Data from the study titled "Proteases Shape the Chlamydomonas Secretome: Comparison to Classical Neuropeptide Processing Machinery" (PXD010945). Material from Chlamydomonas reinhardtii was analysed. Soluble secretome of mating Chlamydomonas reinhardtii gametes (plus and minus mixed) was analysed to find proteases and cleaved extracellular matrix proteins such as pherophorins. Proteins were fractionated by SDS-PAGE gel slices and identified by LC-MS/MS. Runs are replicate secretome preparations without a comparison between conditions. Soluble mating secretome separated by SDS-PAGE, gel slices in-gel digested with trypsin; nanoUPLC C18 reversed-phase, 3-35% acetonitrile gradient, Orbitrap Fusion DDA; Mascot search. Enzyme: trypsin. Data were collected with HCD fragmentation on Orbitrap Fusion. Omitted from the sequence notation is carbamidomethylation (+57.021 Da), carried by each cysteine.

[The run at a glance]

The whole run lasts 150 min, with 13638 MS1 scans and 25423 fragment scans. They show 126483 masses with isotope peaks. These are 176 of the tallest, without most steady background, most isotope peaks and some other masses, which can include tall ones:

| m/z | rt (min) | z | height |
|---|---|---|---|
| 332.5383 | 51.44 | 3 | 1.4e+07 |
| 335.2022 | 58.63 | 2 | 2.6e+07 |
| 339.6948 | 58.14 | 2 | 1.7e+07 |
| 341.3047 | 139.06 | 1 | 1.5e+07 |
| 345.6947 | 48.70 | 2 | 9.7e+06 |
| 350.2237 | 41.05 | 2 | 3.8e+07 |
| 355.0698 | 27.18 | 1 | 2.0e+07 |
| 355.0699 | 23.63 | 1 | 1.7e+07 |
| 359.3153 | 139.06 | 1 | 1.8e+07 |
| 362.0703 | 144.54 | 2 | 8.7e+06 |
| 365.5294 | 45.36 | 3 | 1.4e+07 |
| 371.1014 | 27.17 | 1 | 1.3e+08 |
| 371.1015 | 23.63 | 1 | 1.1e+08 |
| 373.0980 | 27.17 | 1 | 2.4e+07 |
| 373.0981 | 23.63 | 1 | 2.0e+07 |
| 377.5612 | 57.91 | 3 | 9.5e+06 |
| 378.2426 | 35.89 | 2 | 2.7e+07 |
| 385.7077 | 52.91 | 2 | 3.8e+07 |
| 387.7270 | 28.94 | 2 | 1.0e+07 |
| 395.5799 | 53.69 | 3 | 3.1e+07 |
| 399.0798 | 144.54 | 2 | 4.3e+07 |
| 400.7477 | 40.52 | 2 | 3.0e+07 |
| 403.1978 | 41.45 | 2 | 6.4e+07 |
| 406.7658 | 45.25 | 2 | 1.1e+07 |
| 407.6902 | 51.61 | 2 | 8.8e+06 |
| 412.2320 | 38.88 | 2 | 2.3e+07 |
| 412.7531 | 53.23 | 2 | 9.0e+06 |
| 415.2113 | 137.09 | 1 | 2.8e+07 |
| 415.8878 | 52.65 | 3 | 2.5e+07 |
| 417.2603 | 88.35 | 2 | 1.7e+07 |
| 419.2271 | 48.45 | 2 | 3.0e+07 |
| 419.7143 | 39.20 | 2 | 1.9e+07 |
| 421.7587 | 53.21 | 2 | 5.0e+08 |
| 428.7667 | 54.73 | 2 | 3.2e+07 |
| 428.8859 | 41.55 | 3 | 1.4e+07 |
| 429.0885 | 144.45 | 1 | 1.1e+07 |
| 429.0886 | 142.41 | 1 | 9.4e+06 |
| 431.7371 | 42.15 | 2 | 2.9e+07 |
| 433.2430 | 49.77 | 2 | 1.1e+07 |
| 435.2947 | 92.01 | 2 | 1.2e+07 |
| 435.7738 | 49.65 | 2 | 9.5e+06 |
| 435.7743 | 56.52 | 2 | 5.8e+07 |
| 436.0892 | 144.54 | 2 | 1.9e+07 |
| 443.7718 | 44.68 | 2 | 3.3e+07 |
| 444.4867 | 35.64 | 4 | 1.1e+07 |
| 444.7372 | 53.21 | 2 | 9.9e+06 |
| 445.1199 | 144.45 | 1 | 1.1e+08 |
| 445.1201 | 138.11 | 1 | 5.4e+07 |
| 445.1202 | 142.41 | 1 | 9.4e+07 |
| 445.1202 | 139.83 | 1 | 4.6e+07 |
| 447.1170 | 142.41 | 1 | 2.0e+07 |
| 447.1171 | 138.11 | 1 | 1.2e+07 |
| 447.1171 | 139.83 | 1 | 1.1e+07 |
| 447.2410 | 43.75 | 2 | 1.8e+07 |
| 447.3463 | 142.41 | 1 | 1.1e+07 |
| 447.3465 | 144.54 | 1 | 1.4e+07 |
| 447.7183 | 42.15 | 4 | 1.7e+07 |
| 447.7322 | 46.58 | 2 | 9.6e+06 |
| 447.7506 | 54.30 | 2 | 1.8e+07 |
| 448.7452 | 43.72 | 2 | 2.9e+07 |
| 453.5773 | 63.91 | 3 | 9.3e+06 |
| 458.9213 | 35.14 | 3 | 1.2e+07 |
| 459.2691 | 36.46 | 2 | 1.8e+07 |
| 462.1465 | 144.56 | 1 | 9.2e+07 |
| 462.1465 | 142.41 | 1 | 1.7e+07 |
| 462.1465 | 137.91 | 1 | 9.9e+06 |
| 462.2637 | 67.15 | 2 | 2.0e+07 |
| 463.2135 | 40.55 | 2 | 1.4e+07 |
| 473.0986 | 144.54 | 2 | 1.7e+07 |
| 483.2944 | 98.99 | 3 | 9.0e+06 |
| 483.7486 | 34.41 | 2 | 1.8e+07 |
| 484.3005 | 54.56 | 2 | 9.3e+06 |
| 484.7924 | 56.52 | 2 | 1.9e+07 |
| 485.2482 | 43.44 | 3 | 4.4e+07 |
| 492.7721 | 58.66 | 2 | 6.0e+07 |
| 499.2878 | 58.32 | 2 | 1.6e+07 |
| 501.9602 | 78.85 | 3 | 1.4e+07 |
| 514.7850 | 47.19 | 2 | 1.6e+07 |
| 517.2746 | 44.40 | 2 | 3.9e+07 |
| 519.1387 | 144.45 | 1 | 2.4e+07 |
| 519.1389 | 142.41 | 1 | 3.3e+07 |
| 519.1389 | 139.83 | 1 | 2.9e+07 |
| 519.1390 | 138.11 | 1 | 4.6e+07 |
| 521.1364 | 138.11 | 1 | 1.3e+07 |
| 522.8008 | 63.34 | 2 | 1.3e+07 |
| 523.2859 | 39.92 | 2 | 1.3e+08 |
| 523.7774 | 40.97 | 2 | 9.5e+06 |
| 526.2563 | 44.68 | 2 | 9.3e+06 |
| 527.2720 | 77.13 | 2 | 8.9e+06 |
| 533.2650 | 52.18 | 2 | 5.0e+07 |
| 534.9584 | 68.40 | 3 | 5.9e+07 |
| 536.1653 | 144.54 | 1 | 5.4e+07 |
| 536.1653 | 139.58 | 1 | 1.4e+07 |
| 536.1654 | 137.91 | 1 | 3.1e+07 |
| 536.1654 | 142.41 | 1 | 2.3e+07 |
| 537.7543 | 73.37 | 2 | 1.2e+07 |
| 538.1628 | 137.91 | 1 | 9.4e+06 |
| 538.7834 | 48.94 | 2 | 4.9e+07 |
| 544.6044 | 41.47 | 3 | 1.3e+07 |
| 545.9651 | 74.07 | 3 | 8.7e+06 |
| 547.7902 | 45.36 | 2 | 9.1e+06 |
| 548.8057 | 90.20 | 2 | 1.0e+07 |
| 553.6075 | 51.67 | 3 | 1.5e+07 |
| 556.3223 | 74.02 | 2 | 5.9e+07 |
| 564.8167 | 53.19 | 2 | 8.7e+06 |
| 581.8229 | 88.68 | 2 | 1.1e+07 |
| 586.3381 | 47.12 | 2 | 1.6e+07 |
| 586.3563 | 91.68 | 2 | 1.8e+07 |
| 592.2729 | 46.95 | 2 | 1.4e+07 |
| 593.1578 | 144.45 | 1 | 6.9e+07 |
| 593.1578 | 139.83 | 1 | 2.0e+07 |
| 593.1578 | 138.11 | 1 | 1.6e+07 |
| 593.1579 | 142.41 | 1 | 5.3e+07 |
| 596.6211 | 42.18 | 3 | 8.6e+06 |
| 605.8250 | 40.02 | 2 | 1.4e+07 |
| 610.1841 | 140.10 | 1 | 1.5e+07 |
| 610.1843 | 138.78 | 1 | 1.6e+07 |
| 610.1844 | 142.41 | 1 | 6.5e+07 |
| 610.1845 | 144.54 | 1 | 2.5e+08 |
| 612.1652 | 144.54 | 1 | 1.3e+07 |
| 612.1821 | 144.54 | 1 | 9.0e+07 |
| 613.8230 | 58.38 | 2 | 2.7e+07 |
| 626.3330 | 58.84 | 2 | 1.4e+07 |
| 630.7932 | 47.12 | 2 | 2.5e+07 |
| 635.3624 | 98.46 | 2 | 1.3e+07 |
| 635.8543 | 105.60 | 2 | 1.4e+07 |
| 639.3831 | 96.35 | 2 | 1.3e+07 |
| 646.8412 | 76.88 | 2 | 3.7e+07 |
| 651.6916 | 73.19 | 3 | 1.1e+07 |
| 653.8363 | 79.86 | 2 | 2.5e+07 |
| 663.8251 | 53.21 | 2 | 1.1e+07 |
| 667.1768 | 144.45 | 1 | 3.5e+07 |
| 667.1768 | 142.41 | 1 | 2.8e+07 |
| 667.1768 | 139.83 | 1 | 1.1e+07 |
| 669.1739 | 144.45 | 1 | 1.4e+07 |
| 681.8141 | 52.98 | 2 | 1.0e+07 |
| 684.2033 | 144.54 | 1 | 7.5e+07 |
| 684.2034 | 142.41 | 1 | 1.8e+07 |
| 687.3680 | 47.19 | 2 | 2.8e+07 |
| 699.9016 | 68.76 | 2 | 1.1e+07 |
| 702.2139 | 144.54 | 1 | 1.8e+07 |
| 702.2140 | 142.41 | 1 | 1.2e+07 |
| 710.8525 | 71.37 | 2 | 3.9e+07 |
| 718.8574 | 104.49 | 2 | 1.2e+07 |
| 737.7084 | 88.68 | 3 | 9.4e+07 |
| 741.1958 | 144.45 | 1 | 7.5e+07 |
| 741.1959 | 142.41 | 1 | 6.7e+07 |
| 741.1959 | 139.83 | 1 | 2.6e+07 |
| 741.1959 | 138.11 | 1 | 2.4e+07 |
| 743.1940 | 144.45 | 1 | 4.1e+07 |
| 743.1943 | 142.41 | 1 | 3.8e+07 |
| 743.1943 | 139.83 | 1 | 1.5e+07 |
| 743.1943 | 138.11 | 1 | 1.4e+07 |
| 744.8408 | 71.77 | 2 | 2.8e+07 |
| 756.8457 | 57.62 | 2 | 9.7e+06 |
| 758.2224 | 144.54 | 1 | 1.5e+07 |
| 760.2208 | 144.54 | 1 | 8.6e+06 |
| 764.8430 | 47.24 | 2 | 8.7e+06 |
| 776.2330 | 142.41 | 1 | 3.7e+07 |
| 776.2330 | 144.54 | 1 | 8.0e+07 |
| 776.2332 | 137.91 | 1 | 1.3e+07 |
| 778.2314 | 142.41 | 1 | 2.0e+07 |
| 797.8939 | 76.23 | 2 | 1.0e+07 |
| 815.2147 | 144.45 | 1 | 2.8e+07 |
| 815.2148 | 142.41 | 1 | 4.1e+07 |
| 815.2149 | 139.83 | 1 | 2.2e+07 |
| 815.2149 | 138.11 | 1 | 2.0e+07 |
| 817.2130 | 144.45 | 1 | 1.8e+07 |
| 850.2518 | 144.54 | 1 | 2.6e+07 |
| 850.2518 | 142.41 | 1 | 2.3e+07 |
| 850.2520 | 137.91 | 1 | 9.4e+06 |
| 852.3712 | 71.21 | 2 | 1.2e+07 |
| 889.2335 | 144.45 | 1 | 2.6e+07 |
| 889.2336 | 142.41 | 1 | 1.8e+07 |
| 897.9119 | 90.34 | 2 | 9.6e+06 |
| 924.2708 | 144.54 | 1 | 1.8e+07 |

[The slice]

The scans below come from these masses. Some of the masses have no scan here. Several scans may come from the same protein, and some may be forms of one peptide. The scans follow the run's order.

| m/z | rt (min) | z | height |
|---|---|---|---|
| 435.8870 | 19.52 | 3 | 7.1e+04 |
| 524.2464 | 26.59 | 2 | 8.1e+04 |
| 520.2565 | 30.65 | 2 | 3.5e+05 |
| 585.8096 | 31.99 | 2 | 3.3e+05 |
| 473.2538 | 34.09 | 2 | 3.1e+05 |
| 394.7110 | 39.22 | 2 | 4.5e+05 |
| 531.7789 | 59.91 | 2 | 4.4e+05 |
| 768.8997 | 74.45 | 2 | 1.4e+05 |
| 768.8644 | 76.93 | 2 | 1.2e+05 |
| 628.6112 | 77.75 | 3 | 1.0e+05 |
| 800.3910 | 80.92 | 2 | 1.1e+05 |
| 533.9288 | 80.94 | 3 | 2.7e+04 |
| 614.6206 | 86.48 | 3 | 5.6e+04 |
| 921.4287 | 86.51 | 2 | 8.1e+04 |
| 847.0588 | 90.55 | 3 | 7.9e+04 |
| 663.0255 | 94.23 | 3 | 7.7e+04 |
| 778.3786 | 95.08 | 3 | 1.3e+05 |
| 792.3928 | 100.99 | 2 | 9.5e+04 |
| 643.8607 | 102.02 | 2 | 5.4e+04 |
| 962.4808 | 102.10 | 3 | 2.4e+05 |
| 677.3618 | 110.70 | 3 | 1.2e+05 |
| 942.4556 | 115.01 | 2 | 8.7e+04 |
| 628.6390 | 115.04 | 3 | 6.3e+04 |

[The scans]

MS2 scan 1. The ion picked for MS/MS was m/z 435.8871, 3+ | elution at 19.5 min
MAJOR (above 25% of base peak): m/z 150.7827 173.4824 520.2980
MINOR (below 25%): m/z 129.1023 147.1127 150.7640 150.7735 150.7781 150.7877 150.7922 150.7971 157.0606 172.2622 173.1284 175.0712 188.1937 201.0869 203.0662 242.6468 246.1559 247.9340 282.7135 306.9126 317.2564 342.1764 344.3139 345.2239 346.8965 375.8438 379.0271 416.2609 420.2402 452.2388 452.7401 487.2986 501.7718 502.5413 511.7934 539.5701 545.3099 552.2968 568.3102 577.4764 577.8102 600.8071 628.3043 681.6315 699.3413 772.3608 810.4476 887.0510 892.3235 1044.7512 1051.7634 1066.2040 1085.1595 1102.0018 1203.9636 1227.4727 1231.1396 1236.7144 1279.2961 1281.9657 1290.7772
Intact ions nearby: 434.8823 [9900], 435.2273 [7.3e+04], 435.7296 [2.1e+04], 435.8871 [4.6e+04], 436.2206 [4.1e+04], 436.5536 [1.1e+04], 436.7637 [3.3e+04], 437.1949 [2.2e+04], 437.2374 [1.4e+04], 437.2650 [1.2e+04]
Plausible peptides:
1. SDTVTRPTPGM(+15.99)K (probable, 90%)
From: Aromatic amino acid beta-eliminating lyase/threonine aldolase domain-containing protein (CHLRE_10g423550v5, A8ICF1)
Peak labels: 520.2980 y10-CH4SO^2, 552.2968 y10^2, 420.2402 y8-CH4SO^2, 203.0662 b2, 175.0712 a2, 501.7718 y9^2, 129.1023 y1-H2O, 600.8071 y11-H2O^2, 147.1127 y1, 452.2388 y8^2

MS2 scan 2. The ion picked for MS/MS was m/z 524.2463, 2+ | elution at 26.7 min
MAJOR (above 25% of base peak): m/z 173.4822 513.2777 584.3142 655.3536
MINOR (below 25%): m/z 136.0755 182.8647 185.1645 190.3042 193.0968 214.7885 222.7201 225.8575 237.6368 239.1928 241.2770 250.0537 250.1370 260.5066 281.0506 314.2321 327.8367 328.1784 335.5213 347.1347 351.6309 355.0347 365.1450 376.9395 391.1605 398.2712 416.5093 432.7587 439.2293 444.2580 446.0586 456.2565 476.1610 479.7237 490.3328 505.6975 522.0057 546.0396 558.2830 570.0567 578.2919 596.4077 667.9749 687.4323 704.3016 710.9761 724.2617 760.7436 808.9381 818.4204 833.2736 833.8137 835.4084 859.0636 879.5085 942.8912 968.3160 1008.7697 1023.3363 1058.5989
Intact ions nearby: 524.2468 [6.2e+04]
Plausible peptides:
1. GDGYAAGPPSR (confident, 99%)
From: RRM domain-containing protein (CHLRE_02g084750v5, A0A2K3E0V2)
Peak labels: 655.3536 y7, 513.2777 y5, 584.3142 y6, 136.0755 Imm-Y, 456.2565 y4, 818.4204 y8, 328.1784 y7^2, 439.2293 y4-NH3

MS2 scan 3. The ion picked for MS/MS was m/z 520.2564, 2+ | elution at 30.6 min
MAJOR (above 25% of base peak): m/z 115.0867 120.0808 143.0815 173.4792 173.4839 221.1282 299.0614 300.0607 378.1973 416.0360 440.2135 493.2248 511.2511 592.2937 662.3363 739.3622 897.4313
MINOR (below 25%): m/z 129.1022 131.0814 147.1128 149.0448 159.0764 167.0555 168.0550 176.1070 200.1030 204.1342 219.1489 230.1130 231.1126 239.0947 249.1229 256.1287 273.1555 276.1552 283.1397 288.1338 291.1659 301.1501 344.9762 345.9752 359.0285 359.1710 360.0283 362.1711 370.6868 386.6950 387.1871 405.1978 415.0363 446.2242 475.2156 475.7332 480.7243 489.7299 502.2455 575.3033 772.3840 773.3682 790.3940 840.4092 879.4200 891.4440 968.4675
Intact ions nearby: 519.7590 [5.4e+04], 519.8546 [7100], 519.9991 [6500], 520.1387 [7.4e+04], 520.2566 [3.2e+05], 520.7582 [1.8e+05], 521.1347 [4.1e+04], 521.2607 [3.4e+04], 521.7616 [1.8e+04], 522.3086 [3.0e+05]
Plausible peptides:
1. AAGTFVDSSGK (confident, 99%)
From: Inositol polyphosphate multikinase (CHLRE_12g555450v5, A8IYR0)
Peak labels: 897.4313 y9, 739.3622 y7, 592.2937 y6, 493.2248 y5, 120.0808 Imm-F, 115.0867 a2, 143.0815 b2, 221.1282 internal TF-CO, 440.2135 y9-H2O^2, 378.1973 y4, 511.2511 parent-H2O^2, 879.4200 y9-H2O, 249.1229 internal TF, 840.4092 y8, 200.1030 b3, 288.1338 y6-NH3^2, 291.1659 y3, 283.1397 b4-H2O, 204.1342 y2, 147.1128 y1, 475.7332 y10-H2O^2, 231.1126 internal TF-H2O, 159.0764 internal GT, 301.1501 b4, 131.0814 internal GT-CO, 968.4675 y10, 273.1555 y3-H2O, 475.2156 y5-H2O, 230.1130 internal AGT, 362.1711 internal FVD, 129.1022 y1-H2O

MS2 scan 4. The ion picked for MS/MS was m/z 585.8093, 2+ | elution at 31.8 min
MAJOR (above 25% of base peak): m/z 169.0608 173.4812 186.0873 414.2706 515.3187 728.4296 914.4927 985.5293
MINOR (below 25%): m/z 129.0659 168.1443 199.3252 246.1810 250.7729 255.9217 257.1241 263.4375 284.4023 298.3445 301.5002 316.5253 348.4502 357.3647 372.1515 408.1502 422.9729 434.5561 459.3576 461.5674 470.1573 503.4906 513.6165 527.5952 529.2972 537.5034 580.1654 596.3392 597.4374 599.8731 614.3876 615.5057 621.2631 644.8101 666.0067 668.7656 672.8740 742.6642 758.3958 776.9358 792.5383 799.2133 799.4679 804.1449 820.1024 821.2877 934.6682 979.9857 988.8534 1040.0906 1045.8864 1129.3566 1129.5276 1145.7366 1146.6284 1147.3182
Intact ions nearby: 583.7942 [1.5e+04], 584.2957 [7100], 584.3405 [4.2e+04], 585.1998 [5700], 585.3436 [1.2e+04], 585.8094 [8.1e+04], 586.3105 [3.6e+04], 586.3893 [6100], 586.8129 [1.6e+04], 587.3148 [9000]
Plausible peptides:
1. GQADANVTPAVK (confident, 99%)
From: Inositol polyphosphate multikinase (CHLRE_12g555450v5, A8IYR0)
Peak labels: 414.2706 y4, 186.0873 b2, 169.0608 b2-NH3, 914.4927 y9, 985.5293 y10, 728.4296 y7, 515.3187 y5, 257.1241 b3, 799.4679 y8, 614.3876 y6, 372.1515 b4, 246.1810 y2

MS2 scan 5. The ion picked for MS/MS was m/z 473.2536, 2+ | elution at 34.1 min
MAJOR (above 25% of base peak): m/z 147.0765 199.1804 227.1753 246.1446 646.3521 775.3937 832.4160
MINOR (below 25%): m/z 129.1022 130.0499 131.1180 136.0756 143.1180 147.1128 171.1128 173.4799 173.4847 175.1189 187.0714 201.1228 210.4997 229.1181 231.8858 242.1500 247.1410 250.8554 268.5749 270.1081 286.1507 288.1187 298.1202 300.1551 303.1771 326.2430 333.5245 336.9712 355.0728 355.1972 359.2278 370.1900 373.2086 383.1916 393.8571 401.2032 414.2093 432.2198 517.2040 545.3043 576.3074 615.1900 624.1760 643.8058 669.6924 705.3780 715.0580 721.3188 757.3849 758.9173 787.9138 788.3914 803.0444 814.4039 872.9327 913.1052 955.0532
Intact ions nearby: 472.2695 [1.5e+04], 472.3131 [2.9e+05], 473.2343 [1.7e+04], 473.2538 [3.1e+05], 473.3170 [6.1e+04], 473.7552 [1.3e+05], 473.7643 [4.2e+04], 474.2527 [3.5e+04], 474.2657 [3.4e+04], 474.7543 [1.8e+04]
Plausible peptides:
1. VAETLQER (probable, 95%)
From: Uncharacterized protein (CHLRE_08g360950v5, A0A2K3DGG7)
Peak labels: 646.3521 y5, 775.3937 y6, 171.1128 b2, 545.3043 y4, 432.2198 y3, 175.1189 y1, 300.1551 b3, 286.1507 y2-H2O, 143.1180 a2, 383.1916 b4-H2O, 401.2032 b4, 757.3849 y6-H2O, 414.2093 y3-H2O, 373.2086 a4

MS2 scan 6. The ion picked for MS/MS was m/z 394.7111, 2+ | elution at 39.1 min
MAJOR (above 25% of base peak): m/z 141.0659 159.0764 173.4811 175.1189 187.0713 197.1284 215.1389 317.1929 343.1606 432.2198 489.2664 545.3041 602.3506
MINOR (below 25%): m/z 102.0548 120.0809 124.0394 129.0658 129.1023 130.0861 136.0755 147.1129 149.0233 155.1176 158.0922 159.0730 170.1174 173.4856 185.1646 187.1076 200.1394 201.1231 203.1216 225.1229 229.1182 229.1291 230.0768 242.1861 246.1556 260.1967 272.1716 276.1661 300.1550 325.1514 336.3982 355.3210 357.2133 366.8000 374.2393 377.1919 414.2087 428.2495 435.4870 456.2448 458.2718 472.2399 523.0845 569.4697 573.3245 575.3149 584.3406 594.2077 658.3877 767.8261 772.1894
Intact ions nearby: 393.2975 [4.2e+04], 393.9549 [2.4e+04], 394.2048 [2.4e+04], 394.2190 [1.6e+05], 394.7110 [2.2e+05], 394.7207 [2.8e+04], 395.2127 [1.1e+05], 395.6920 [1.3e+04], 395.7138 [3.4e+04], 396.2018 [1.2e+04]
Plausible peptides:
1. GELDNLK (confident, 98%)
From: Peptidase M20 dimerisation domain-containing protein (CHLRE_02g105500v5, A8I459)
Peak labels: 602.3506 y5, 159.0764 a2, 489.2664 y4, 343.1606 internal LDN, 187.0713 b2, 374.2393 y3, 147.1129 y1, 129.1023 y1-H2O, 260.1967 y2, 472.2399 y4-NH3, 130.0861 y1-NH3, 300.1550 b3, 456.2448 internal LDNL, 357.2133 y3-NH3, 102.0548 Imm-E, 242.1861 y2-H2O, 584.3406 y5-H2O

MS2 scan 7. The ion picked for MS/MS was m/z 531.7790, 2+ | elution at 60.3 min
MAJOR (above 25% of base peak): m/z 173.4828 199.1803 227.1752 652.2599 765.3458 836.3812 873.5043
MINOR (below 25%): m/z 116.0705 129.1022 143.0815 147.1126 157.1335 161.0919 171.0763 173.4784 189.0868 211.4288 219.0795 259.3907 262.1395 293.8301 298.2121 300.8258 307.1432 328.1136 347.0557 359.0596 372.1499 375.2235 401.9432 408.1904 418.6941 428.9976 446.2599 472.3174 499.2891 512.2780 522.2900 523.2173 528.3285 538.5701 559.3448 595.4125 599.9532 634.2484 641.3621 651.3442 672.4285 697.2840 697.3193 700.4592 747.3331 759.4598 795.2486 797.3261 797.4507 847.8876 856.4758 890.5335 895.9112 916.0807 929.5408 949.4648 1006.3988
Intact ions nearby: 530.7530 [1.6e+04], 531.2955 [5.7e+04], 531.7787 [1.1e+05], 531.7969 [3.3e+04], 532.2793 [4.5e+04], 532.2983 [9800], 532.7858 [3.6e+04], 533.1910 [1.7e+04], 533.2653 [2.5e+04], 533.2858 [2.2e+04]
Plausible peptides:
1. LLALEDTCK (confident, 99%)
From: Inositol polyphosphate multikinase (CHLRE_12g555450v5, A8IYR0)
Peak labels: 836.3812 y7, 199.1803 a2, 227.1752 b2, 652.2599 y5, 765.3458 y6, 298.2121 b3, 523.2173 y4, 408.1904 y3, 949.4648 y8, 307.1432 y2, 147.1126 y1, 129.1022 y1-H2O, 634.2484 y5-H2O, 418.6941 y7^2, 747.3331 y6-H2O

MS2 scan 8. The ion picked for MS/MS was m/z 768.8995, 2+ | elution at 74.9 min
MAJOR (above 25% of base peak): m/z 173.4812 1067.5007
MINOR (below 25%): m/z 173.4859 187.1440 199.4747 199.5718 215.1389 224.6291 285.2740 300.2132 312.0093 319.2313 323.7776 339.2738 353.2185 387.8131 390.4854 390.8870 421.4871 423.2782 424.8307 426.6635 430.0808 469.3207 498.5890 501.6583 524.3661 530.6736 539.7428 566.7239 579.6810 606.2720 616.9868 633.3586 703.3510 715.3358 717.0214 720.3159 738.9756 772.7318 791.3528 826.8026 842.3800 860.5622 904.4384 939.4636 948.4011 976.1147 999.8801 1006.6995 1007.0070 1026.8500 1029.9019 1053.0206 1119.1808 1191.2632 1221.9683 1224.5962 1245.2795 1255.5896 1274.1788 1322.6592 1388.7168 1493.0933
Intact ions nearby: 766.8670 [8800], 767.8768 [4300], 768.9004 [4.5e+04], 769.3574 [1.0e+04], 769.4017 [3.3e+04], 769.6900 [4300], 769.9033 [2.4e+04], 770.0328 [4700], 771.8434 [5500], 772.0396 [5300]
Plausible peptides:
1. TIVGVYIANEENSK (probable, 90%)
From: Peptidase M20 dimerisation domain-containing protein (CHLRE_02g105500v5, A8I459)
Peak labels: 1067.5007 y9, 187.1440 a2, 791.3528 y7, 215.1389 b2, 720.3159 y6, 1322.6592 y12, 904.4384 y8, 353.2185 b4-H2O, 606.2720 y5, 633.3586 b6

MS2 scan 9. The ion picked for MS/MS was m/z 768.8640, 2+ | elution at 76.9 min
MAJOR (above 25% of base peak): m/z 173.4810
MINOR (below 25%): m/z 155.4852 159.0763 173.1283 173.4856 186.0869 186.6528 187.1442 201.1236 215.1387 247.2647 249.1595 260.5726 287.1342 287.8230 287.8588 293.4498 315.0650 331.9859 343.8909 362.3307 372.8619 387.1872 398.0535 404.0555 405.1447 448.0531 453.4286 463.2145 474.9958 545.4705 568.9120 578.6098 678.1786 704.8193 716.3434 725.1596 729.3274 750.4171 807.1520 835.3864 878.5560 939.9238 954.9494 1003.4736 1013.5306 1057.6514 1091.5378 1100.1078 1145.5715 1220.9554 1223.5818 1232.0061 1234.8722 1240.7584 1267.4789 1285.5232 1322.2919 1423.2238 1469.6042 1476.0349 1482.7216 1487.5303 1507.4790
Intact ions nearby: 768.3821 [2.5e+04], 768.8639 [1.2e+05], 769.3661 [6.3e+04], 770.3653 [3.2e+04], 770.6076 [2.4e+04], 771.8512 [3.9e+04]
Plausible peptides:
1. SLADLM(+15.99)EQVATGQAS (probable, 90%)
From: Inositol polyphosphate multikinase (CHLRE_12g555450v5, A8IYR0)
Peak labels: 173.1283 a2, 201.1236 b2, 287.1342 y3-H2O, 159.0763 y2-H2O, 463.2145 y5, 387.1872 b4, 1003.4736 b9

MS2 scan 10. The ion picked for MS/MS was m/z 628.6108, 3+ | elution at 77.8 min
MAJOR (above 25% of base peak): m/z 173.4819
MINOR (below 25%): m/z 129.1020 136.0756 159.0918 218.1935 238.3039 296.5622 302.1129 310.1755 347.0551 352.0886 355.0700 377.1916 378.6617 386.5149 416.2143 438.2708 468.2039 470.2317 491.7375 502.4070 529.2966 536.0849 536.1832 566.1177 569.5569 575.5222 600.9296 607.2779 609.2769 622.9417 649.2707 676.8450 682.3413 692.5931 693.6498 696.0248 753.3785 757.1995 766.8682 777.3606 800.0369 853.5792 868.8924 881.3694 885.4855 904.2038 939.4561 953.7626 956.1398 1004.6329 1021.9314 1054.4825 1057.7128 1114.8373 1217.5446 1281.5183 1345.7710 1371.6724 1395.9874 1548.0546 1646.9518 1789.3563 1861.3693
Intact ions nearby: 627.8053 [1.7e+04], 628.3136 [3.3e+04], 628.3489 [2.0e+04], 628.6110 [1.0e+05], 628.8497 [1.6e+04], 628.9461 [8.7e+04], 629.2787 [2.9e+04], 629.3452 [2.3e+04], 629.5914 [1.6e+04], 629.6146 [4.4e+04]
Plausible peptides:
1. M(+15.99)GM(+15.99)TTIYDWAEDKYK (confident, 99%)
From: Inositol polyphosphate multikinase (CHLRE_12g555450v5, A8IYR0)
Peak labels: 753.3785 y6, 159.0918 Imm-W, 607.2779 parent-CH4SO^3, 136.0756 Imm-Y, 682.3413 y5, 1054.4825 y8, 939.4561 y7, 470.2317 y7^2, 310.1755 y2, 766.8682 y12^2, 129.1020 y1-H2O, 1217.5446 y9, 649.2707 b6-H2O, 868.8924 y14^2, 536.1832 b5-H2O, 609.2769 y9^2, 438.2708 y3, 881.3694 b8-CH4SO, 377.1916 y6^2

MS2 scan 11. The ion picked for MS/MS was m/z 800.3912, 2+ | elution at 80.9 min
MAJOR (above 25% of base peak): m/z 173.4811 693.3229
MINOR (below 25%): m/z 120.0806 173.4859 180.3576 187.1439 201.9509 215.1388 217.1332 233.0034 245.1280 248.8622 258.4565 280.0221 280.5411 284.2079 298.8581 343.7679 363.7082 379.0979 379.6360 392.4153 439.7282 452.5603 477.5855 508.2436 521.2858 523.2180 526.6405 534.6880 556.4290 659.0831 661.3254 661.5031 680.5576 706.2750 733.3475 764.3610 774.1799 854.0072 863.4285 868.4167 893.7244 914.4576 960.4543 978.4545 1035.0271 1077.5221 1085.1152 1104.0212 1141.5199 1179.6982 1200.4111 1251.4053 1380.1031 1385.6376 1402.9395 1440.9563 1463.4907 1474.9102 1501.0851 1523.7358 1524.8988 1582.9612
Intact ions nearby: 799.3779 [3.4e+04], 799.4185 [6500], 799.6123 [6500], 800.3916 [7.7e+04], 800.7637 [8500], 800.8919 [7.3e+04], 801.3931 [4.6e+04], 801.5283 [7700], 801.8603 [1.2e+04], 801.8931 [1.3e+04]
Plausible peptides:
1. ITPFYDVQQVM(+15.99)DK (confident, 99%)
From: Peptidase M20 dimerisation domain-containing protein (CHLRE_02g105500v5, A8I459)
Peak labels: 693.3229 y11^2, 1141.5199 y9, 978.4545 y8, 523.2180 internal PFYD, 661.3254 y11-CH4SO^2, 1385.6376 y11, 508.2436 y4, 764.3610 y6, 187.1439 a2, 914.4576 y8-CH4SO, 1077.5221 y9-CH4SO, 120.0806 Imm-F, 215.1388 b2, 863.4285 y7

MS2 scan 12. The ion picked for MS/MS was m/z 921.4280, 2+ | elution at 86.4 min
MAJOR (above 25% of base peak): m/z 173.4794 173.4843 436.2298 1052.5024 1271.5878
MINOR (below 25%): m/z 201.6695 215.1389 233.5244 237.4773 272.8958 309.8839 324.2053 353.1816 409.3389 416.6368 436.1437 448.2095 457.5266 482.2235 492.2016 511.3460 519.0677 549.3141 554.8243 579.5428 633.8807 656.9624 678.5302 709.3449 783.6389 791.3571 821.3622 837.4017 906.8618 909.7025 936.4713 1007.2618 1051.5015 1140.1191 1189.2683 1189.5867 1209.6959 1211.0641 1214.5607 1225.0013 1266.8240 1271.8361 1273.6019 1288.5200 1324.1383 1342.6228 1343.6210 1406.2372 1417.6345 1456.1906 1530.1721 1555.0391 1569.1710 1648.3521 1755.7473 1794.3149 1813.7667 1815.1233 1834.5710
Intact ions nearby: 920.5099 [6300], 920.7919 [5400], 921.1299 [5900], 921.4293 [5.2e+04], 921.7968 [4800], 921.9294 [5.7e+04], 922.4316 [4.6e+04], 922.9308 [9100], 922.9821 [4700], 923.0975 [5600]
Plausible peptides:
1. ELQEAGYDVQCIGFGR (confident, 99%)
From: Peptidase M20 dimerisation domain-containing protein (CHLRE_02g105500v5, A8I459)
Peak labels: 1271.5878 y11, 436.2298 y4, 353.1816 b3-H2O, 837.4017 y7, 936.4713 y8, 709.3449 y6, 482.2235 b4-H2O, 1343.6210 y12 iso1, 549.3141 y5, 215.1389 a2, 1051.5015 y9, 1214.5607 y10, 1342.6228 y12, 791.3571 b7

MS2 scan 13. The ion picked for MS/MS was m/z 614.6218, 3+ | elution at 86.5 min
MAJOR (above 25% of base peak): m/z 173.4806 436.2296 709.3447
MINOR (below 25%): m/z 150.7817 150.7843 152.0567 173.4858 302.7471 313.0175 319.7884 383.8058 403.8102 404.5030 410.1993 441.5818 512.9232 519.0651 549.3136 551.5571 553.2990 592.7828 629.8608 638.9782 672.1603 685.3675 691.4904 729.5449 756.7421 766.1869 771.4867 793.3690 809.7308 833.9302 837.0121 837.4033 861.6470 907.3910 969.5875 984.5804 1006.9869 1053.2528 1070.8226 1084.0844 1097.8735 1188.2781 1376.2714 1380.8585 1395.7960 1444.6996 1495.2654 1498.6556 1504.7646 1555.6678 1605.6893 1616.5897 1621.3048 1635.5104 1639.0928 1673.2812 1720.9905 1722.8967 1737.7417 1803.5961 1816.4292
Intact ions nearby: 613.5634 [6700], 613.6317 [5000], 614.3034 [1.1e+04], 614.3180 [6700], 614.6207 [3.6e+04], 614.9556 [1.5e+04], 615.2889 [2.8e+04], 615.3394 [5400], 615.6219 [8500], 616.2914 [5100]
Same neutral mass as scan 12, at another charge and at about the same time. The peaks in common include scan 12's y4, y5, y6 and y7.
Plausible peptides:
1. ELQEAGYDVQCIGFGR (probable, 90%)
From: Peptidase M20 dimerisation domain-containing protein (CHLRE_02g105500v5, A8I459)
Peak labels: 436.2296 y4, 709.3447 y6, 549.3136 y5, 837.4033 y7

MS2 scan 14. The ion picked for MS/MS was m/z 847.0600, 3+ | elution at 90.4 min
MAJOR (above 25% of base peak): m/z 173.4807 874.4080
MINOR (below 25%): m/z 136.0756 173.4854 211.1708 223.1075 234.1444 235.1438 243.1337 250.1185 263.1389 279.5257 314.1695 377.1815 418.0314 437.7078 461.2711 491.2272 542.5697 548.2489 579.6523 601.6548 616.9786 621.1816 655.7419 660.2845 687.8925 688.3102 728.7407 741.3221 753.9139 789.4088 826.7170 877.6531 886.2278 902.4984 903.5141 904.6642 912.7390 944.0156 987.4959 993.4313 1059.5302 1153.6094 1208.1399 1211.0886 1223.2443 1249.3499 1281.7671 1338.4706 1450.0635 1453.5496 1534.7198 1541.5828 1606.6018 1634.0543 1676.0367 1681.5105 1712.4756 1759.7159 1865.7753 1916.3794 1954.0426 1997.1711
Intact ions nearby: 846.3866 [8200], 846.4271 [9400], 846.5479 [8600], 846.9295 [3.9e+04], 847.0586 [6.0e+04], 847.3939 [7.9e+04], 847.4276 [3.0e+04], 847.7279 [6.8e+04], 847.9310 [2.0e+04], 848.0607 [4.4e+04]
Plausible peptides:
1. SYADDLNSASSGALEALPTQGPCSK (possible, 60%)
From: Peptidase M20 dimerisation domain-containing protein (CHLRE_02g105500v5, A8I459), if the peptide is right
Peak labels: 874.4080 y8, 437.7078 y8^2, 548.2489 y5, 136.0756 Imm-Y, 223.1075 a2, 987.4959 y9, 234.1444 y2, 491.2272 y4, 314.1695 internal ALE

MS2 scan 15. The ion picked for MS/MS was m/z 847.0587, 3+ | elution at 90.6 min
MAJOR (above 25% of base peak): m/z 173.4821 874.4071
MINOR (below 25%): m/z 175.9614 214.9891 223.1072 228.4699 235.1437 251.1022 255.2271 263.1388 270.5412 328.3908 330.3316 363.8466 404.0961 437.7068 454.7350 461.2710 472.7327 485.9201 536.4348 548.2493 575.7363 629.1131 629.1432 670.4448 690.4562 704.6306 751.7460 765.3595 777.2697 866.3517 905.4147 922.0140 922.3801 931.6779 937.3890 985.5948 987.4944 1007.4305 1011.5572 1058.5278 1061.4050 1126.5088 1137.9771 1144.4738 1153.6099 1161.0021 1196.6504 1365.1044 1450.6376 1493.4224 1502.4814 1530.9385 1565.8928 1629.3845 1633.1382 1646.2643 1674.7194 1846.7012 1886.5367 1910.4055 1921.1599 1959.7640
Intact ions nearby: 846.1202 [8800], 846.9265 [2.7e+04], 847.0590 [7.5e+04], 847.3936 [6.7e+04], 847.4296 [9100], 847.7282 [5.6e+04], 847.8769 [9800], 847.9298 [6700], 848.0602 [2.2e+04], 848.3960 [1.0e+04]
Plausible peptides:
1. SYADDLNSASSGALEALPTQGPCSK (probable, 90%)
From: Peptidase M20 dimerisation domain-containing protein (CHLRE_02g105500v5, A8I459)
Peak labels: 874.4071 y8, 437.7068 y8^2, 223.1072 a2, 1058.5278 y10, 548.2493 y5, 251.1022 b2, 987.4944 y9, 866.3517 b8, 937.3890 b9

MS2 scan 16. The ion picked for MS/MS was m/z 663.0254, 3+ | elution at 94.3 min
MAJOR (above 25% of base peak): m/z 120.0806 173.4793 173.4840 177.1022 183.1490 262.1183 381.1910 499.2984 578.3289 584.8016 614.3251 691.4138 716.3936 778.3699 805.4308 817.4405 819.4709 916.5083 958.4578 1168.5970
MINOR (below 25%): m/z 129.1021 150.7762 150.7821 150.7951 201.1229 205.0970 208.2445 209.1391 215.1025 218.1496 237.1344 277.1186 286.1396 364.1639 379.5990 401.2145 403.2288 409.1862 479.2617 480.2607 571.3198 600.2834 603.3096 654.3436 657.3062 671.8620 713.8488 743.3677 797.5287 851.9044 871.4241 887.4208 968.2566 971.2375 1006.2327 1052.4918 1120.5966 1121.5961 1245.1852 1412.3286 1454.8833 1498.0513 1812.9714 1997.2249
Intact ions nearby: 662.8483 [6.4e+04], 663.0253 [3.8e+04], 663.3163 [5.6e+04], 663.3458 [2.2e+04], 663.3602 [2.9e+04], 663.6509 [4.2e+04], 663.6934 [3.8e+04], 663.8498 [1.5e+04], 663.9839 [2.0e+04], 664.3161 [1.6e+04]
Plausible peptides:
1. HVLEVLQPLSQEN(+0.98)GGPLR (confident, 99%)
From: Peptidase M20 dimerisation domain-containing protein (CHLRE_02g105500v5, A8I459)
Peak labels: 819.4709 b7, 578.3289 b5, 958.4578 y9, 584.8016 y11^2, 691.4138 b6, 1168.5970 y11, 499.2984 y5, 614.3251 y6, 743.3677 y7, 237.1344 b2, 479.2617 b4, 209.1391 a2, 871.4241 y8

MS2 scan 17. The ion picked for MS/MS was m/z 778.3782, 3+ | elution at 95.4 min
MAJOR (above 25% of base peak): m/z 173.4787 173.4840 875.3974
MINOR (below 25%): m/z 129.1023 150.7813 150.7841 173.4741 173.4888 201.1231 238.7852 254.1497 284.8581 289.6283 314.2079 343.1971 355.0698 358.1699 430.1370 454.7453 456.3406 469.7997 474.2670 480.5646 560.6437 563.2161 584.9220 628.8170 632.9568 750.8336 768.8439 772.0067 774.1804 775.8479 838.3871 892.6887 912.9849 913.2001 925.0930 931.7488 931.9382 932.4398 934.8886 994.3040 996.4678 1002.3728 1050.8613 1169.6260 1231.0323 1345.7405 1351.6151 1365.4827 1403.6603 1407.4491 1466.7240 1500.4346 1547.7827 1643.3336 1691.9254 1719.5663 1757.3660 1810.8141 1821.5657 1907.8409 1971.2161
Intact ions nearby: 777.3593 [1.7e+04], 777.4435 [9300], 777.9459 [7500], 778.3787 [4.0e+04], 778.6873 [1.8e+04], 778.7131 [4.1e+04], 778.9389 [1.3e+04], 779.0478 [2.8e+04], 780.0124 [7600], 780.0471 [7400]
Plausible peptides:
1. ISAAQIAQSINM(+15.99)EDSHFPTTR (probable, 90%)
From: Aromatic amino acid beta-eliminating lyase/threonine aldolase domain-containing protein (CHLRE_10g423550v5, A8ICF1)
Peak labels: 875.3974 y15^2, 474.2670 y4, 254.1497 b3-H2O, 932.4398 y16^2 iso1, 775.8479 y13^2, 201.1231 b2, 343.1971 b4, 931.9382 y16^2

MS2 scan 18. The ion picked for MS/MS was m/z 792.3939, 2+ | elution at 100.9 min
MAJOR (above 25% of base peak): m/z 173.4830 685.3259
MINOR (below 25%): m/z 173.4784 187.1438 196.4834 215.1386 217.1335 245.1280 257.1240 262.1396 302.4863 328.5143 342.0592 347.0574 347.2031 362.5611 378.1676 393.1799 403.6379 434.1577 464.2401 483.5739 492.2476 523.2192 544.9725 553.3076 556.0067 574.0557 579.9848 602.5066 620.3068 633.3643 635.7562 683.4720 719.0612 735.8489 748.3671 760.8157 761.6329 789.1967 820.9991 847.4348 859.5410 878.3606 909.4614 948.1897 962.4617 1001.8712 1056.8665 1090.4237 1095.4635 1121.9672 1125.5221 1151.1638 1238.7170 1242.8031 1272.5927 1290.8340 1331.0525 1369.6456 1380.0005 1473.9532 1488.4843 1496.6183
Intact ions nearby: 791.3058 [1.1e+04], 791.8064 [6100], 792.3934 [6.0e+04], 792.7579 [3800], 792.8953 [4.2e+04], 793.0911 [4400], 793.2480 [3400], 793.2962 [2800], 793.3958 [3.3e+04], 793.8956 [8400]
Compared with scan 11, this peptide measures about 15.99 Da lighter. Shared peaks include scan 11's b2. Shifted by that mass: that scan's y4 to 492.2476, y6 to 748.3671, y7 to 847.4348, y8 to 962.4617, y9 to 1125.5221.
Plausible peptides:
1. ITPFYDVQQVMDK (confident, 99%)
From: Peptidase M20 dimerisation domain-containing protein (CHLRE_02g105500v5, A8I459)
Peak labels: 685.3259 y11^2, 1125.5221 y9, 1369.6456 y11, 523.2192 internal PFYD, 962.4617 y8, 620.3068 y5, 393.1799 y3, 262.1396 y2, 735.8489 y12^2, 187.1438 a2, 215.1386 b2, 492.2476 y4, 847.4348 y7, 1272.5927 y10, 748.3671 y6, 378.1676 internal YDV

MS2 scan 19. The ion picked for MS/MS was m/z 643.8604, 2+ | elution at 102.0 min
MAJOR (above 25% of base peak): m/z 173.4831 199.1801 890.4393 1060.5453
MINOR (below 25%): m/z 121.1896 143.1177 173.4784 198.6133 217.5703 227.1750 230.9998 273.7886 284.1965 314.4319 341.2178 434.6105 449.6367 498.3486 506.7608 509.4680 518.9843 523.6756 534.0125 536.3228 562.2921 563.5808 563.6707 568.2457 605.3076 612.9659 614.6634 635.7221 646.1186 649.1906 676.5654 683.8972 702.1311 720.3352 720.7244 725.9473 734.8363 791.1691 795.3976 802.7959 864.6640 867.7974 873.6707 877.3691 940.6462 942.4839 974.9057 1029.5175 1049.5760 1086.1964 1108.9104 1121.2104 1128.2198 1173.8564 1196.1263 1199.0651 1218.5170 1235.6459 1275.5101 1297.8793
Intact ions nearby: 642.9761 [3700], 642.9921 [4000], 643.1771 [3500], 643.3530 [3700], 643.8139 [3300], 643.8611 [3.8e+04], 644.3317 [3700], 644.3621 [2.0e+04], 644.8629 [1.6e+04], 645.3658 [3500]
Plausible peptides:
1. ILGIGIDEMVAR (confident, 99%)
From: Peptidase M20 dimerisation domain-containing protein (CHLRE_02g105500v5, A8I459)
Peak labels: 890.4393 y8, 1060.5453 y10, 199.1801 a2, 284.1965 b3, 720.3352 y6, 227.1750 b2, 605.3076 y5, 341.2178 internal LGIG

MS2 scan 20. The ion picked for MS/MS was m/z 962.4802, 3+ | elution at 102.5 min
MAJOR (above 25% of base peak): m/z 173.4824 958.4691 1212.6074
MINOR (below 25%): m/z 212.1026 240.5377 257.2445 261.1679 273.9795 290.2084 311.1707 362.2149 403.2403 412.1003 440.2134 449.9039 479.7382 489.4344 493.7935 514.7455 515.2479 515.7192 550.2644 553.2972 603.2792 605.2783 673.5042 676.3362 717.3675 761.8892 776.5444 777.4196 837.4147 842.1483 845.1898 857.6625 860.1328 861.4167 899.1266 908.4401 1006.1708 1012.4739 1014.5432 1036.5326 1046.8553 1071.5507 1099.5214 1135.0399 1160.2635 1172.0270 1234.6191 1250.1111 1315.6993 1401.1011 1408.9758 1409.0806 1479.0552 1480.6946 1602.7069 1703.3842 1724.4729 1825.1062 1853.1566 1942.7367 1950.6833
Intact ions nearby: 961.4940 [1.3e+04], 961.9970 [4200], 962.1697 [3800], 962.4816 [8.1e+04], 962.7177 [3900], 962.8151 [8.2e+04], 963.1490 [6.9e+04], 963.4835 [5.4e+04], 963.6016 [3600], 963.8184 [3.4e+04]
Plausible peptides: no reliable match

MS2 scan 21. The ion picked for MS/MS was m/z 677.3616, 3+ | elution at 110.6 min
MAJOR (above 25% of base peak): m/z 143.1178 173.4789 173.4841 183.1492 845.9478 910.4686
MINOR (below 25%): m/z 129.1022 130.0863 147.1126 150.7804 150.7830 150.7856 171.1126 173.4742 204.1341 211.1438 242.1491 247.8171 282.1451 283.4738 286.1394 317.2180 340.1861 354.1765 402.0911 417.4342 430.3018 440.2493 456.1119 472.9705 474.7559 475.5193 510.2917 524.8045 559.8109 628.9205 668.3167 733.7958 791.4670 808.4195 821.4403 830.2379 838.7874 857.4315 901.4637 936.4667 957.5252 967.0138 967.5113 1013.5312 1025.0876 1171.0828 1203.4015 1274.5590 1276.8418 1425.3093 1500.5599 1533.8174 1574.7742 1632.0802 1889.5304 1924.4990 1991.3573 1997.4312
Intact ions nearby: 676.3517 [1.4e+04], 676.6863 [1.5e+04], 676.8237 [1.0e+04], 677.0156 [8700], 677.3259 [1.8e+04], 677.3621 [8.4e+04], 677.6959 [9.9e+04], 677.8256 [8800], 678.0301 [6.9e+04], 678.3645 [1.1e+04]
Plausible peptides:
1. PIEGIELDDEKFVDLLGK (confident, 99%)
From: Peptidase M20 dimerisation domain-containing protein (CHLRE_02g105500v5, A8I459)
Peak labels: 183.1492 a2, 910.4686 y16^2, 845.9478 y15^2, 204.1341 y2, 340.1861 b3, 901.4637 y16-H2O^2, 211.1438 b2, 967.5113 y17^2 iso1, 430.3018 y4, 791.4670 y7, 129.1022 y1-H2O, 524.8045 y9^2, 317.2180 y3, 147.1126 y1, 130.0863 y1-NH3, 510.2917 b5, 967.0138 y17^2, 857.4315 b15^2

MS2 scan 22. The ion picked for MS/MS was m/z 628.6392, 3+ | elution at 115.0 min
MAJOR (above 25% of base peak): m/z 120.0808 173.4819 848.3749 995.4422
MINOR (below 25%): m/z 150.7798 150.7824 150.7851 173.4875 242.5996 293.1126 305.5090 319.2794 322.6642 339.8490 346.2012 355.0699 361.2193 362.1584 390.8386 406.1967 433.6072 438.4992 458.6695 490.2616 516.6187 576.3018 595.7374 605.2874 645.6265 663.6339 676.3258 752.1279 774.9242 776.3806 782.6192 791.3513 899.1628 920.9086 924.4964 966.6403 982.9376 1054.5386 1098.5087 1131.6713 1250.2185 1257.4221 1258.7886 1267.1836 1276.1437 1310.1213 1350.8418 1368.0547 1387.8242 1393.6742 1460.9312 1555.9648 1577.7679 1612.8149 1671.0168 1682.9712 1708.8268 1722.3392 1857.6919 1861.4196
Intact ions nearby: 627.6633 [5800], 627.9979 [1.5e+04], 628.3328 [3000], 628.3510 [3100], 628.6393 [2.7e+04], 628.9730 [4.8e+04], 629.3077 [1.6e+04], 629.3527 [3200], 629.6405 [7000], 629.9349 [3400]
Plausible peptides:
1. EAAVYELIFGDADESVR (confident, 99%)
From: Inositol polyphosphate multikinase (CHLRE_12g555450v5, A8IYR0)
Peak labels: 848.3749 y8, 120.0808 Imm-F, 995.4422 y9, 676.3258 y6, 791.3513 y7, 490.2616 y4, 406.1967 internal YEL, 605.2874 y5, 776.3806 b7, 361.2193 y3

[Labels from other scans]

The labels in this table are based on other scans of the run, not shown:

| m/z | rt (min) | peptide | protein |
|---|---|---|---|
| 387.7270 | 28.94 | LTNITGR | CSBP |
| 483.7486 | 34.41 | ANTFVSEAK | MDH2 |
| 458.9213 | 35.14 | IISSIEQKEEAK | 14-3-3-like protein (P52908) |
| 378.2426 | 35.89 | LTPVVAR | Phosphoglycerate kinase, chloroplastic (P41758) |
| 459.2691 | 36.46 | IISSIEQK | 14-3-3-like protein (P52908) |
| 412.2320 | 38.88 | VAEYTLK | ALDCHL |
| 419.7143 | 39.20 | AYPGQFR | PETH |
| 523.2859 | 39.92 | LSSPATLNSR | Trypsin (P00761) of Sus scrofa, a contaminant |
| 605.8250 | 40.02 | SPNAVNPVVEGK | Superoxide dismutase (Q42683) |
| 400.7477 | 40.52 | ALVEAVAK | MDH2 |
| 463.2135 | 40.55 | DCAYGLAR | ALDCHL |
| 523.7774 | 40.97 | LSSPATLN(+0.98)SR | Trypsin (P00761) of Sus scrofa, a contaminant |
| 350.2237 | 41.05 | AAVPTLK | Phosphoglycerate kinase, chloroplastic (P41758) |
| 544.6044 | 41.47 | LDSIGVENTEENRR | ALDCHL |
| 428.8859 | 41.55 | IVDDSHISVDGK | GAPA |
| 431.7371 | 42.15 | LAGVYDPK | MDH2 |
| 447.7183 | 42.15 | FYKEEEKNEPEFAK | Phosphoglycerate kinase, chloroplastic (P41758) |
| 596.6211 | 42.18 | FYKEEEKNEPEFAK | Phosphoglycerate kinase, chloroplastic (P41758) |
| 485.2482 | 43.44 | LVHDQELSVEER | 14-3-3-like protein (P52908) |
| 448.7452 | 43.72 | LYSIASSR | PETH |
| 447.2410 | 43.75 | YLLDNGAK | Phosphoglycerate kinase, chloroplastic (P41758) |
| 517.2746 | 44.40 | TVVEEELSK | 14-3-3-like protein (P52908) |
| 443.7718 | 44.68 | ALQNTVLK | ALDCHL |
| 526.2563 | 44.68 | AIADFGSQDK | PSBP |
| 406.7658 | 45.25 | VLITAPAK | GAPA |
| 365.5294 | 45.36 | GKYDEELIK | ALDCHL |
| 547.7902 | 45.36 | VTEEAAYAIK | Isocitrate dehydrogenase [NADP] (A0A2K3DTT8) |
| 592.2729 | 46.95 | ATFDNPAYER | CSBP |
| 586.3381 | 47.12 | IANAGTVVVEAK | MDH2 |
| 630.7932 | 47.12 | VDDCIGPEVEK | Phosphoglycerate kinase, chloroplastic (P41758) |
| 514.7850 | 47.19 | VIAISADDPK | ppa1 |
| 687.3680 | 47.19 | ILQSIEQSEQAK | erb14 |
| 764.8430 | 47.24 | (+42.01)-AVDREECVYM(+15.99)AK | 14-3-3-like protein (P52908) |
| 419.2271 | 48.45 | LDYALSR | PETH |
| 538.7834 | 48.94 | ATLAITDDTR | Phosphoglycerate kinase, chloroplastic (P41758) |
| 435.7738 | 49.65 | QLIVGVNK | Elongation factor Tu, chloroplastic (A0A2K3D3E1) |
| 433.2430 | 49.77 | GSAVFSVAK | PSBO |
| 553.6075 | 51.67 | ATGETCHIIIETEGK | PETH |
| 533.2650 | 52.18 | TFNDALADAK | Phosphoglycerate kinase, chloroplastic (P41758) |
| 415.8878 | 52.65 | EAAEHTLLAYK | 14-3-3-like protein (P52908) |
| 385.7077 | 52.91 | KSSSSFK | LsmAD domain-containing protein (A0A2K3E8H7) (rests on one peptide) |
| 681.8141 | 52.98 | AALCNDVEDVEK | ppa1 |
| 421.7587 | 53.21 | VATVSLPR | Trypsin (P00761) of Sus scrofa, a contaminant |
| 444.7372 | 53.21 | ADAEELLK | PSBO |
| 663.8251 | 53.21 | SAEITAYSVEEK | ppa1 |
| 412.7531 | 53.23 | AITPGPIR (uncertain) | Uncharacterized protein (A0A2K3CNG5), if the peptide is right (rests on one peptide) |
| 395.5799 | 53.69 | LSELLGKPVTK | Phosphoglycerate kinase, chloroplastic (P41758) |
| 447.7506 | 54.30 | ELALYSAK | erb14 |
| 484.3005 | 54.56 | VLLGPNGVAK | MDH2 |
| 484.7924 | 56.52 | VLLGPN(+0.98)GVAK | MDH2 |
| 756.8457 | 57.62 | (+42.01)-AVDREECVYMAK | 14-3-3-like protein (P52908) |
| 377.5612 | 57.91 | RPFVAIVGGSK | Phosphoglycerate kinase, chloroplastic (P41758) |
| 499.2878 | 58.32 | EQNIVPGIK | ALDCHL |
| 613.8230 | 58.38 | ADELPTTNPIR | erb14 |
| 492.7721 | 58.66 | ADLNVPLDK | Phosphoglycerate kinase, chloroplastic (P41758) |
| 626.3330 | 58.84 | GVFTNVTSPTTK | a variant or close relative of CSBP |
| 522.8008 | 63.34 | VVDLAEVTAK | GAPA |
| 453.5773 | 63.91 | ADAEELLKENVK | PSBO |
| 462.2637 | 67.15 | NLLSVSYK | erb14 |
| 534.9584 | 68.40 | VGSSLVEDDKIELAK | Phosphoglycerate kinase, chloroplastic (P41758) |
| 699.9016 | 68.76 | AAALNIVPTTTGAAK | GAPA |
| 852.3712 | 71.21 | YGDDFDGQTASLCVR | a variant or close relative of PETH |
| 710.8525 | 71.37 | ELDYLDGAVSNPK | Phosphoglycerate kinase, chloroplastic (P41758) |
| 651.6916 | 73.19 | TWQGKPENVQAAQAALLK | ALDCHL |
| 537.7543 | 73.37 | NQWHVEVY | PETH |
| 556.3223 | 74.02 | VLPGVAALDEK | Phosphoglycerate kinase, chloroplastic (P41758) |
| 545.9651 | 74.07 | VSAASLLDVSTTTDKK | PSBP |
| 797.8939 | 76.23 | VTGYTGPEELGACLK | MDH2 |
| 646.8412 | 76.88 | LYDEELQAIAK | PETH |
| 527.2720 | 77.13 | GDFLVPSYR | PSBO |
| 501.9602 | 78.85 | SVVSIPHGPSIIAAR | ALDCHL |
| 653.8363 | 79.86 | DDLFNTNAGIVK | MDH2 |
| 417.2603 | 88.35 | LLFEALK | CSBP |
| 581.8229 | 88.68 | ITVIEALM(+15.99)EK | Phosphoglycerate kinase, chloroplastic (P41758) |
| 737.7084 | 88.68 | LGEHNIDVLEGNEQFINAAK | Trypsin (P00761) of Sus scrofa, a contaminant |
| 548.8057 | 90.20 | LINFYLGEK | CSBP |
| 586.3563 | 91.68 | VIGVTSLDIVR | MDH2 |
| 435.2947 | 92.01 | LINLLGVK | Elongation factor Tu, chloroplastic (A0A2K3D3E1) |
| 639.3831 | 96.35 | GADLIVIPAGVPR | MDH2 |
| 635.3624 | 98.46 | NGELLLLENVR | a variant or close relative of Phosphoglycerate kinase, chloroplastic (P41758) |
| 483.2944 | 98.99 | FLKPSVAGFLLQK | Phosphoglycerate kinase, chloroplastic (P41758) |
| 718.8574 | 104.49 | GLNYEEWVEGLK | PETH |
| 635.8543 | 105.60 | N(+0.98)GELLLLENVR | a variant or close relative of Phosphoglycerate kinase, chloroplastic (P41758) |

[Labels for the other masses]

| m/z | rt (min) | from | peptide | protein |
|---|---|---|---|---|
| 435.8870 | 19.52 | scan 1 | SDTVTRPTPGM(+15.99)K | Aromatic amino acid beta-eliminating lyase/threonine aldolase domain-containing protein (A8ICF1) |
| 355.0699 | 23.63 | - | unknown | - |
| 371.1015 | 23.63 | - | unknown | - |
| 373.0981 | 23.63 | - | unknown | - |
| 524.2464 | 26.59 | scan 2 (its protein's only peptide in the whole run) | GDGYAAGPPSR | RRM domain-containing protein (A0A2K3E0V2) (rests on one peptide) |
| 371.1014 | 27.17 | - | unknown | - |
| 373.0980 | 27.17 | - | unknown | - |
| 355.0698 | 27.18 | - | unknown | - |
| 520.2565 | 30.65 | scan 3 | AAGTFVDSSGK | Inositol polyphosphate multikinase (A8IYR0) |
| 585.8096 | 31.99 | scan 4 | GQADANVTPAVK | Inositol polyphosphate multikinase (A8IYR0) |
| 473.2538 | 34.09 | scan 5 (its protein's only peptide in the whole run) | VAETLQER | Uncharacterized protein (A0A2K3DGG7) (rests on one peptide) |
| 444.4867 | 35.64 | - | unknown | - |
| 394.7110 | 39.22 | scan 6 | GELDNLK | Peptidase M20 dimerisation domain-containing protein (A8I459) |
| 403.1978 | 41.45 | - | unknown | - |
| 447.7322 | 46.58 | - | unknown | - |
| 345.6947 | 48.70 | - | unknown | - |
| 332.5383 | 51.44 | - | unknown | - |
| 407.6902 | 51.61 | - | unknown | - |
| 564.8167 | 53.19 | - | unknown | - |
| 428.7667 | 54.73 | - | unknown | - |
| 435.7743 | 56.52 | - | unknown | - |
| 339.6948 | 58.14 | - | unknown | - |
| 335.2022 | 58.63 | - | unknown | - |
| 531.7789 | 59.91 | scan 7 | LLALEDTCK | Inositol polyphosphate multikinase (A8IYR0) |
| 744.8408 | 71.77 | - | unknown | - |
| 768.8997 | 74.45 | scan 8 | TIVGVYIANEENSK | Peptidase M20 dimerisation domain-containing protein (A8I459) |
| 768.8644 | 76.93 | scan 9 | SLADLM(+15.99)EQVATGQAS | Inositol polyphosphate multikinase (A8IYR0) |
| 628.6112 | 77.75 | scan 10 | M(+15.99)GM(+15.99)TTIYDWAEDKYK | Inositol polyphosphate multikinase (A8IYR0) |
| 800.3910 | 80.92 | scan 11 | ITPFYDVQQVM(+15.99)DK | Peptidase M20 dimerisation domain-containing protein (A8I459) |
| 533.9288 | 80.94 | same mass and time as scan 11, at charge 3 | ITPFYDVQQVM(+15.99)DK | Peptidase M20 dimerisation domain-containing protein (A8I459) |
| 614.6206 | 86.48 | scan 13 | ELQEAGYDVQCIGFGR | Peptidase M20 dimerisation domain-containing protein (A8I459) |
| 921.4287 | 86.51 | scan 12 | ELQEAGYDVQCIGFGR | Peptidase M20 dimerisation domain-containing protein (A8I459) |
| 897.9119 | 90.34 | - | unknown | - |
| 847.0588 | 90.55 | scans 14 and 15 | SYADDLNSASSGALEALPTQGPCSK | Peptidase M20 dimerisation domain-containing protein (A8I459) |
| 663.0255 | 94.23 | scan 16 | HVLEVLQPLSQEN(+0.98)GGPLR | Peptidase M20 dimerisation domain-containing protein (A8I459) |
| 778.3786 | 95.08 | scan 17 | ISAAQIAQSINM(+15.99)EDSHFPTTR | Aromatic amino acid beta-eliminating lyase/threonine aldolase domain-containing protein (A8ICF1) |
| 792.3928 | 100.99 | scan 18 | ITPFYDVQQVMDK | Peptidase M20 dimerisation domain-containing protein (A8I459) |
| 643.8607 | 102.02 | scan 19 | ILGIGIDEMVAR | Peptidase M20 dimerisation domain-containing protein (A8I459) |
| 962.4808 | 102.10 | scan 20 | unknown | - |
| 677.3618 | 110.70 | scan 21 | PIEGIELDDEKFVDLLGK | Peptidase M20 dimerisation domain-containing protein (A8I459) |
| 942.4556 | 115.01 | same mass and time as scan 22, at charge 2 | EAAVYELIFGDADESVR | Inositol polyphosphate multikinase (A8IYR0) |
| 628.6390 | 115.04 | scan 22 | EAAVYELIFGDADESVR | Inositol polyphosphate multikinase (A8IYR0) |
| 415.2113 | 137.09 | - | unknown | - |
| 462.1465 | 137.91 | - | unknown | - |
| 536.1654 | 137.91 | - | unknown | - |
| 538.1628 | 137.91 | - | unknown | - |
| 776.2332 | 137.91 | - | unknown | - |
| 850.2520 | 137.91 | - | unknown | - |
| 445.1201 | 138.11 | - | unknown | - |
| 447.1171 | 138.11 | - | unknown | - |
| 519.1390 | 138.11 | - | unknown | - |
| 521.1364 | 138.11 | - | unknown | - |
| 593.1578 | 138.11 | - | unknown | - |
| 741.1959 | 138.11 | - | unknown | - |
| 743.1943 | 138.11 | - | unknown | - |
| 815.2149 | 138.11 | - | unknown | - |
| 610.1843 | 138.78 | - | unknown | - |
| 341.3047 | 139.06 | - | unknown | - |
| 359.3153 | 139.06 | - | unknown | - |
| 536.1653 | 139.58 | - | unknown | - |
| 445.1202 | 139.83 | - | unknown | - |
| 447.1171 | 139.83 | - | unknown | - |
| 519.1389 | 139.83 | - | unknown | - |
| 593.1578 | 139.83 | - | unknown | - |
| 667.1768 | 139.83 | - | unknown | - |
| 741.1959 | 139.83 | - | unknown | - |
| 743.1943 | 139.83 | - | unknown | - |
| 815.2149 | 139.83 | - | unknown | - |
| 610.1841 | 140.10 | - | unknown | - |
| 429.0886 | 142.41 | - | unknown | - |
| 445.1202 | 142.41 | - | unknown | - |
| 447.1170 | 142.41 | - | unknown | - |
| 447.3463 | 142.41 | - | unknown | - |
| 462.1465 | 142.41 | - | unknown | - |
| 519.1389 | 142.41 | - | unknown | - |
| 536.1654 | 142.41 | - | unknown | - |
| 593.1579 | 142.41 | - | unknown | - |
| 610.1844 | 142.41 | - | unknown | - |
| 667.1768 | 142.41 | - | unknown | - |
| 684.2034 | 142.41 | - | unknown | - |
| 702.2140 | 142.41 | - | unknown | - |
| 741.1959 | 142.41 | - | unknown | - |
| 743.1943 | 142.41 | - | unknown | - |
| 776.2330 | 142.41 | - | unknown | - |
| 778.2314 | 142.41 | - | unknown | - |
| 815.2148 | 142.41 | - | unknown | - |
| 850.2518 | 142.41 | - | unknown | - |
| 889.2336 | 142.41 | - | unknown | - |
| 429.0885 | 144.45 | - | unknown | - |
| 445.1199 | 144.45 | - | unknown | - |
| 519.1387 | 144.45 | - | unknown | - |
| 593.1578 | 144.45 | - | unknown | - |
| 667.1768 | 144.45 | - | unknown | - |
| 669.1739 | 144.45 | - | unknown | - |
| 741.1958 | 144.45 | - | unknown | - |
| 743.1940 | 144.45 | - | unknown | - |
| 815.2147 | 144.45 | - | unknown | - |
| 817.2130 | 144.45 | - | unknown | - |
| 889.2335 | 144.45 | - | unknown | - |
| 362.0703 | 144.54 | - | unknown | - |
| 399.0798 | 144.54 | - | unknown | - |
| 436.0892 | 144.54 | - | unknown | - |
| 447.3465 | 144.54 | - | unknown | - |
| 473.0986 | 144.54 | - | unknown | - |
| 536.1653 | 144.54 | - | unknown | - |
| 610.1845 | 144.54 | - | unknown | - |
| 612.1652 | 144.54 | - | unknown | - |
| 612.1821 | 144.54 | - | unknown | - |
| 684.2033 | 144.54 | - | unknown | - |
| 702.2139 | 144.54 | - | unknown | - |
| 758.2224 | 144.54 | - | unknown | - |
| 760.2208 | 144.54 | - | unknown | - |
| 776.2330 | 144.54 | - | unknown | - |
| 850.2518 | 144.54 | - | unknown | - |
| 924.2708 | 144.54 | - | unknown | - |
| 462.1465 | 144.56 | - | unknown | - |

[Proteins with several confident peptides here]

- Scans 1 and 17: 2 peptides of Aromatic amino acid beta-eliminating lyase/threonine aldolase domain-containing protein (CHLRE_10g423550v5, A8ICF1). These scans cover residues 19-30 and 123-143 of its 412 residues.
- Scans 3, 4, 7, 9, 10 and 22: 6 peptides of Inositol polyphosphate multikinase (CHLRE_12g555450v5, A8IYR0). These scans cover residues 36-46, 60-76, 101-109, 121-135 and 263-289 of its 289 residues.
- Scans 6, 8, 11, 12, 13, 15, 16, 18, 19 and 21: 8 peptides of Peptidase M20 dimerisation domain-containing protein (CHLRE_02g105500v5, A8I459). These scans cover residues 2-19, 44-61, 150-182, 289-301, 304-328 and 389-404 of its 437 residues. Scan 14 may belong here too.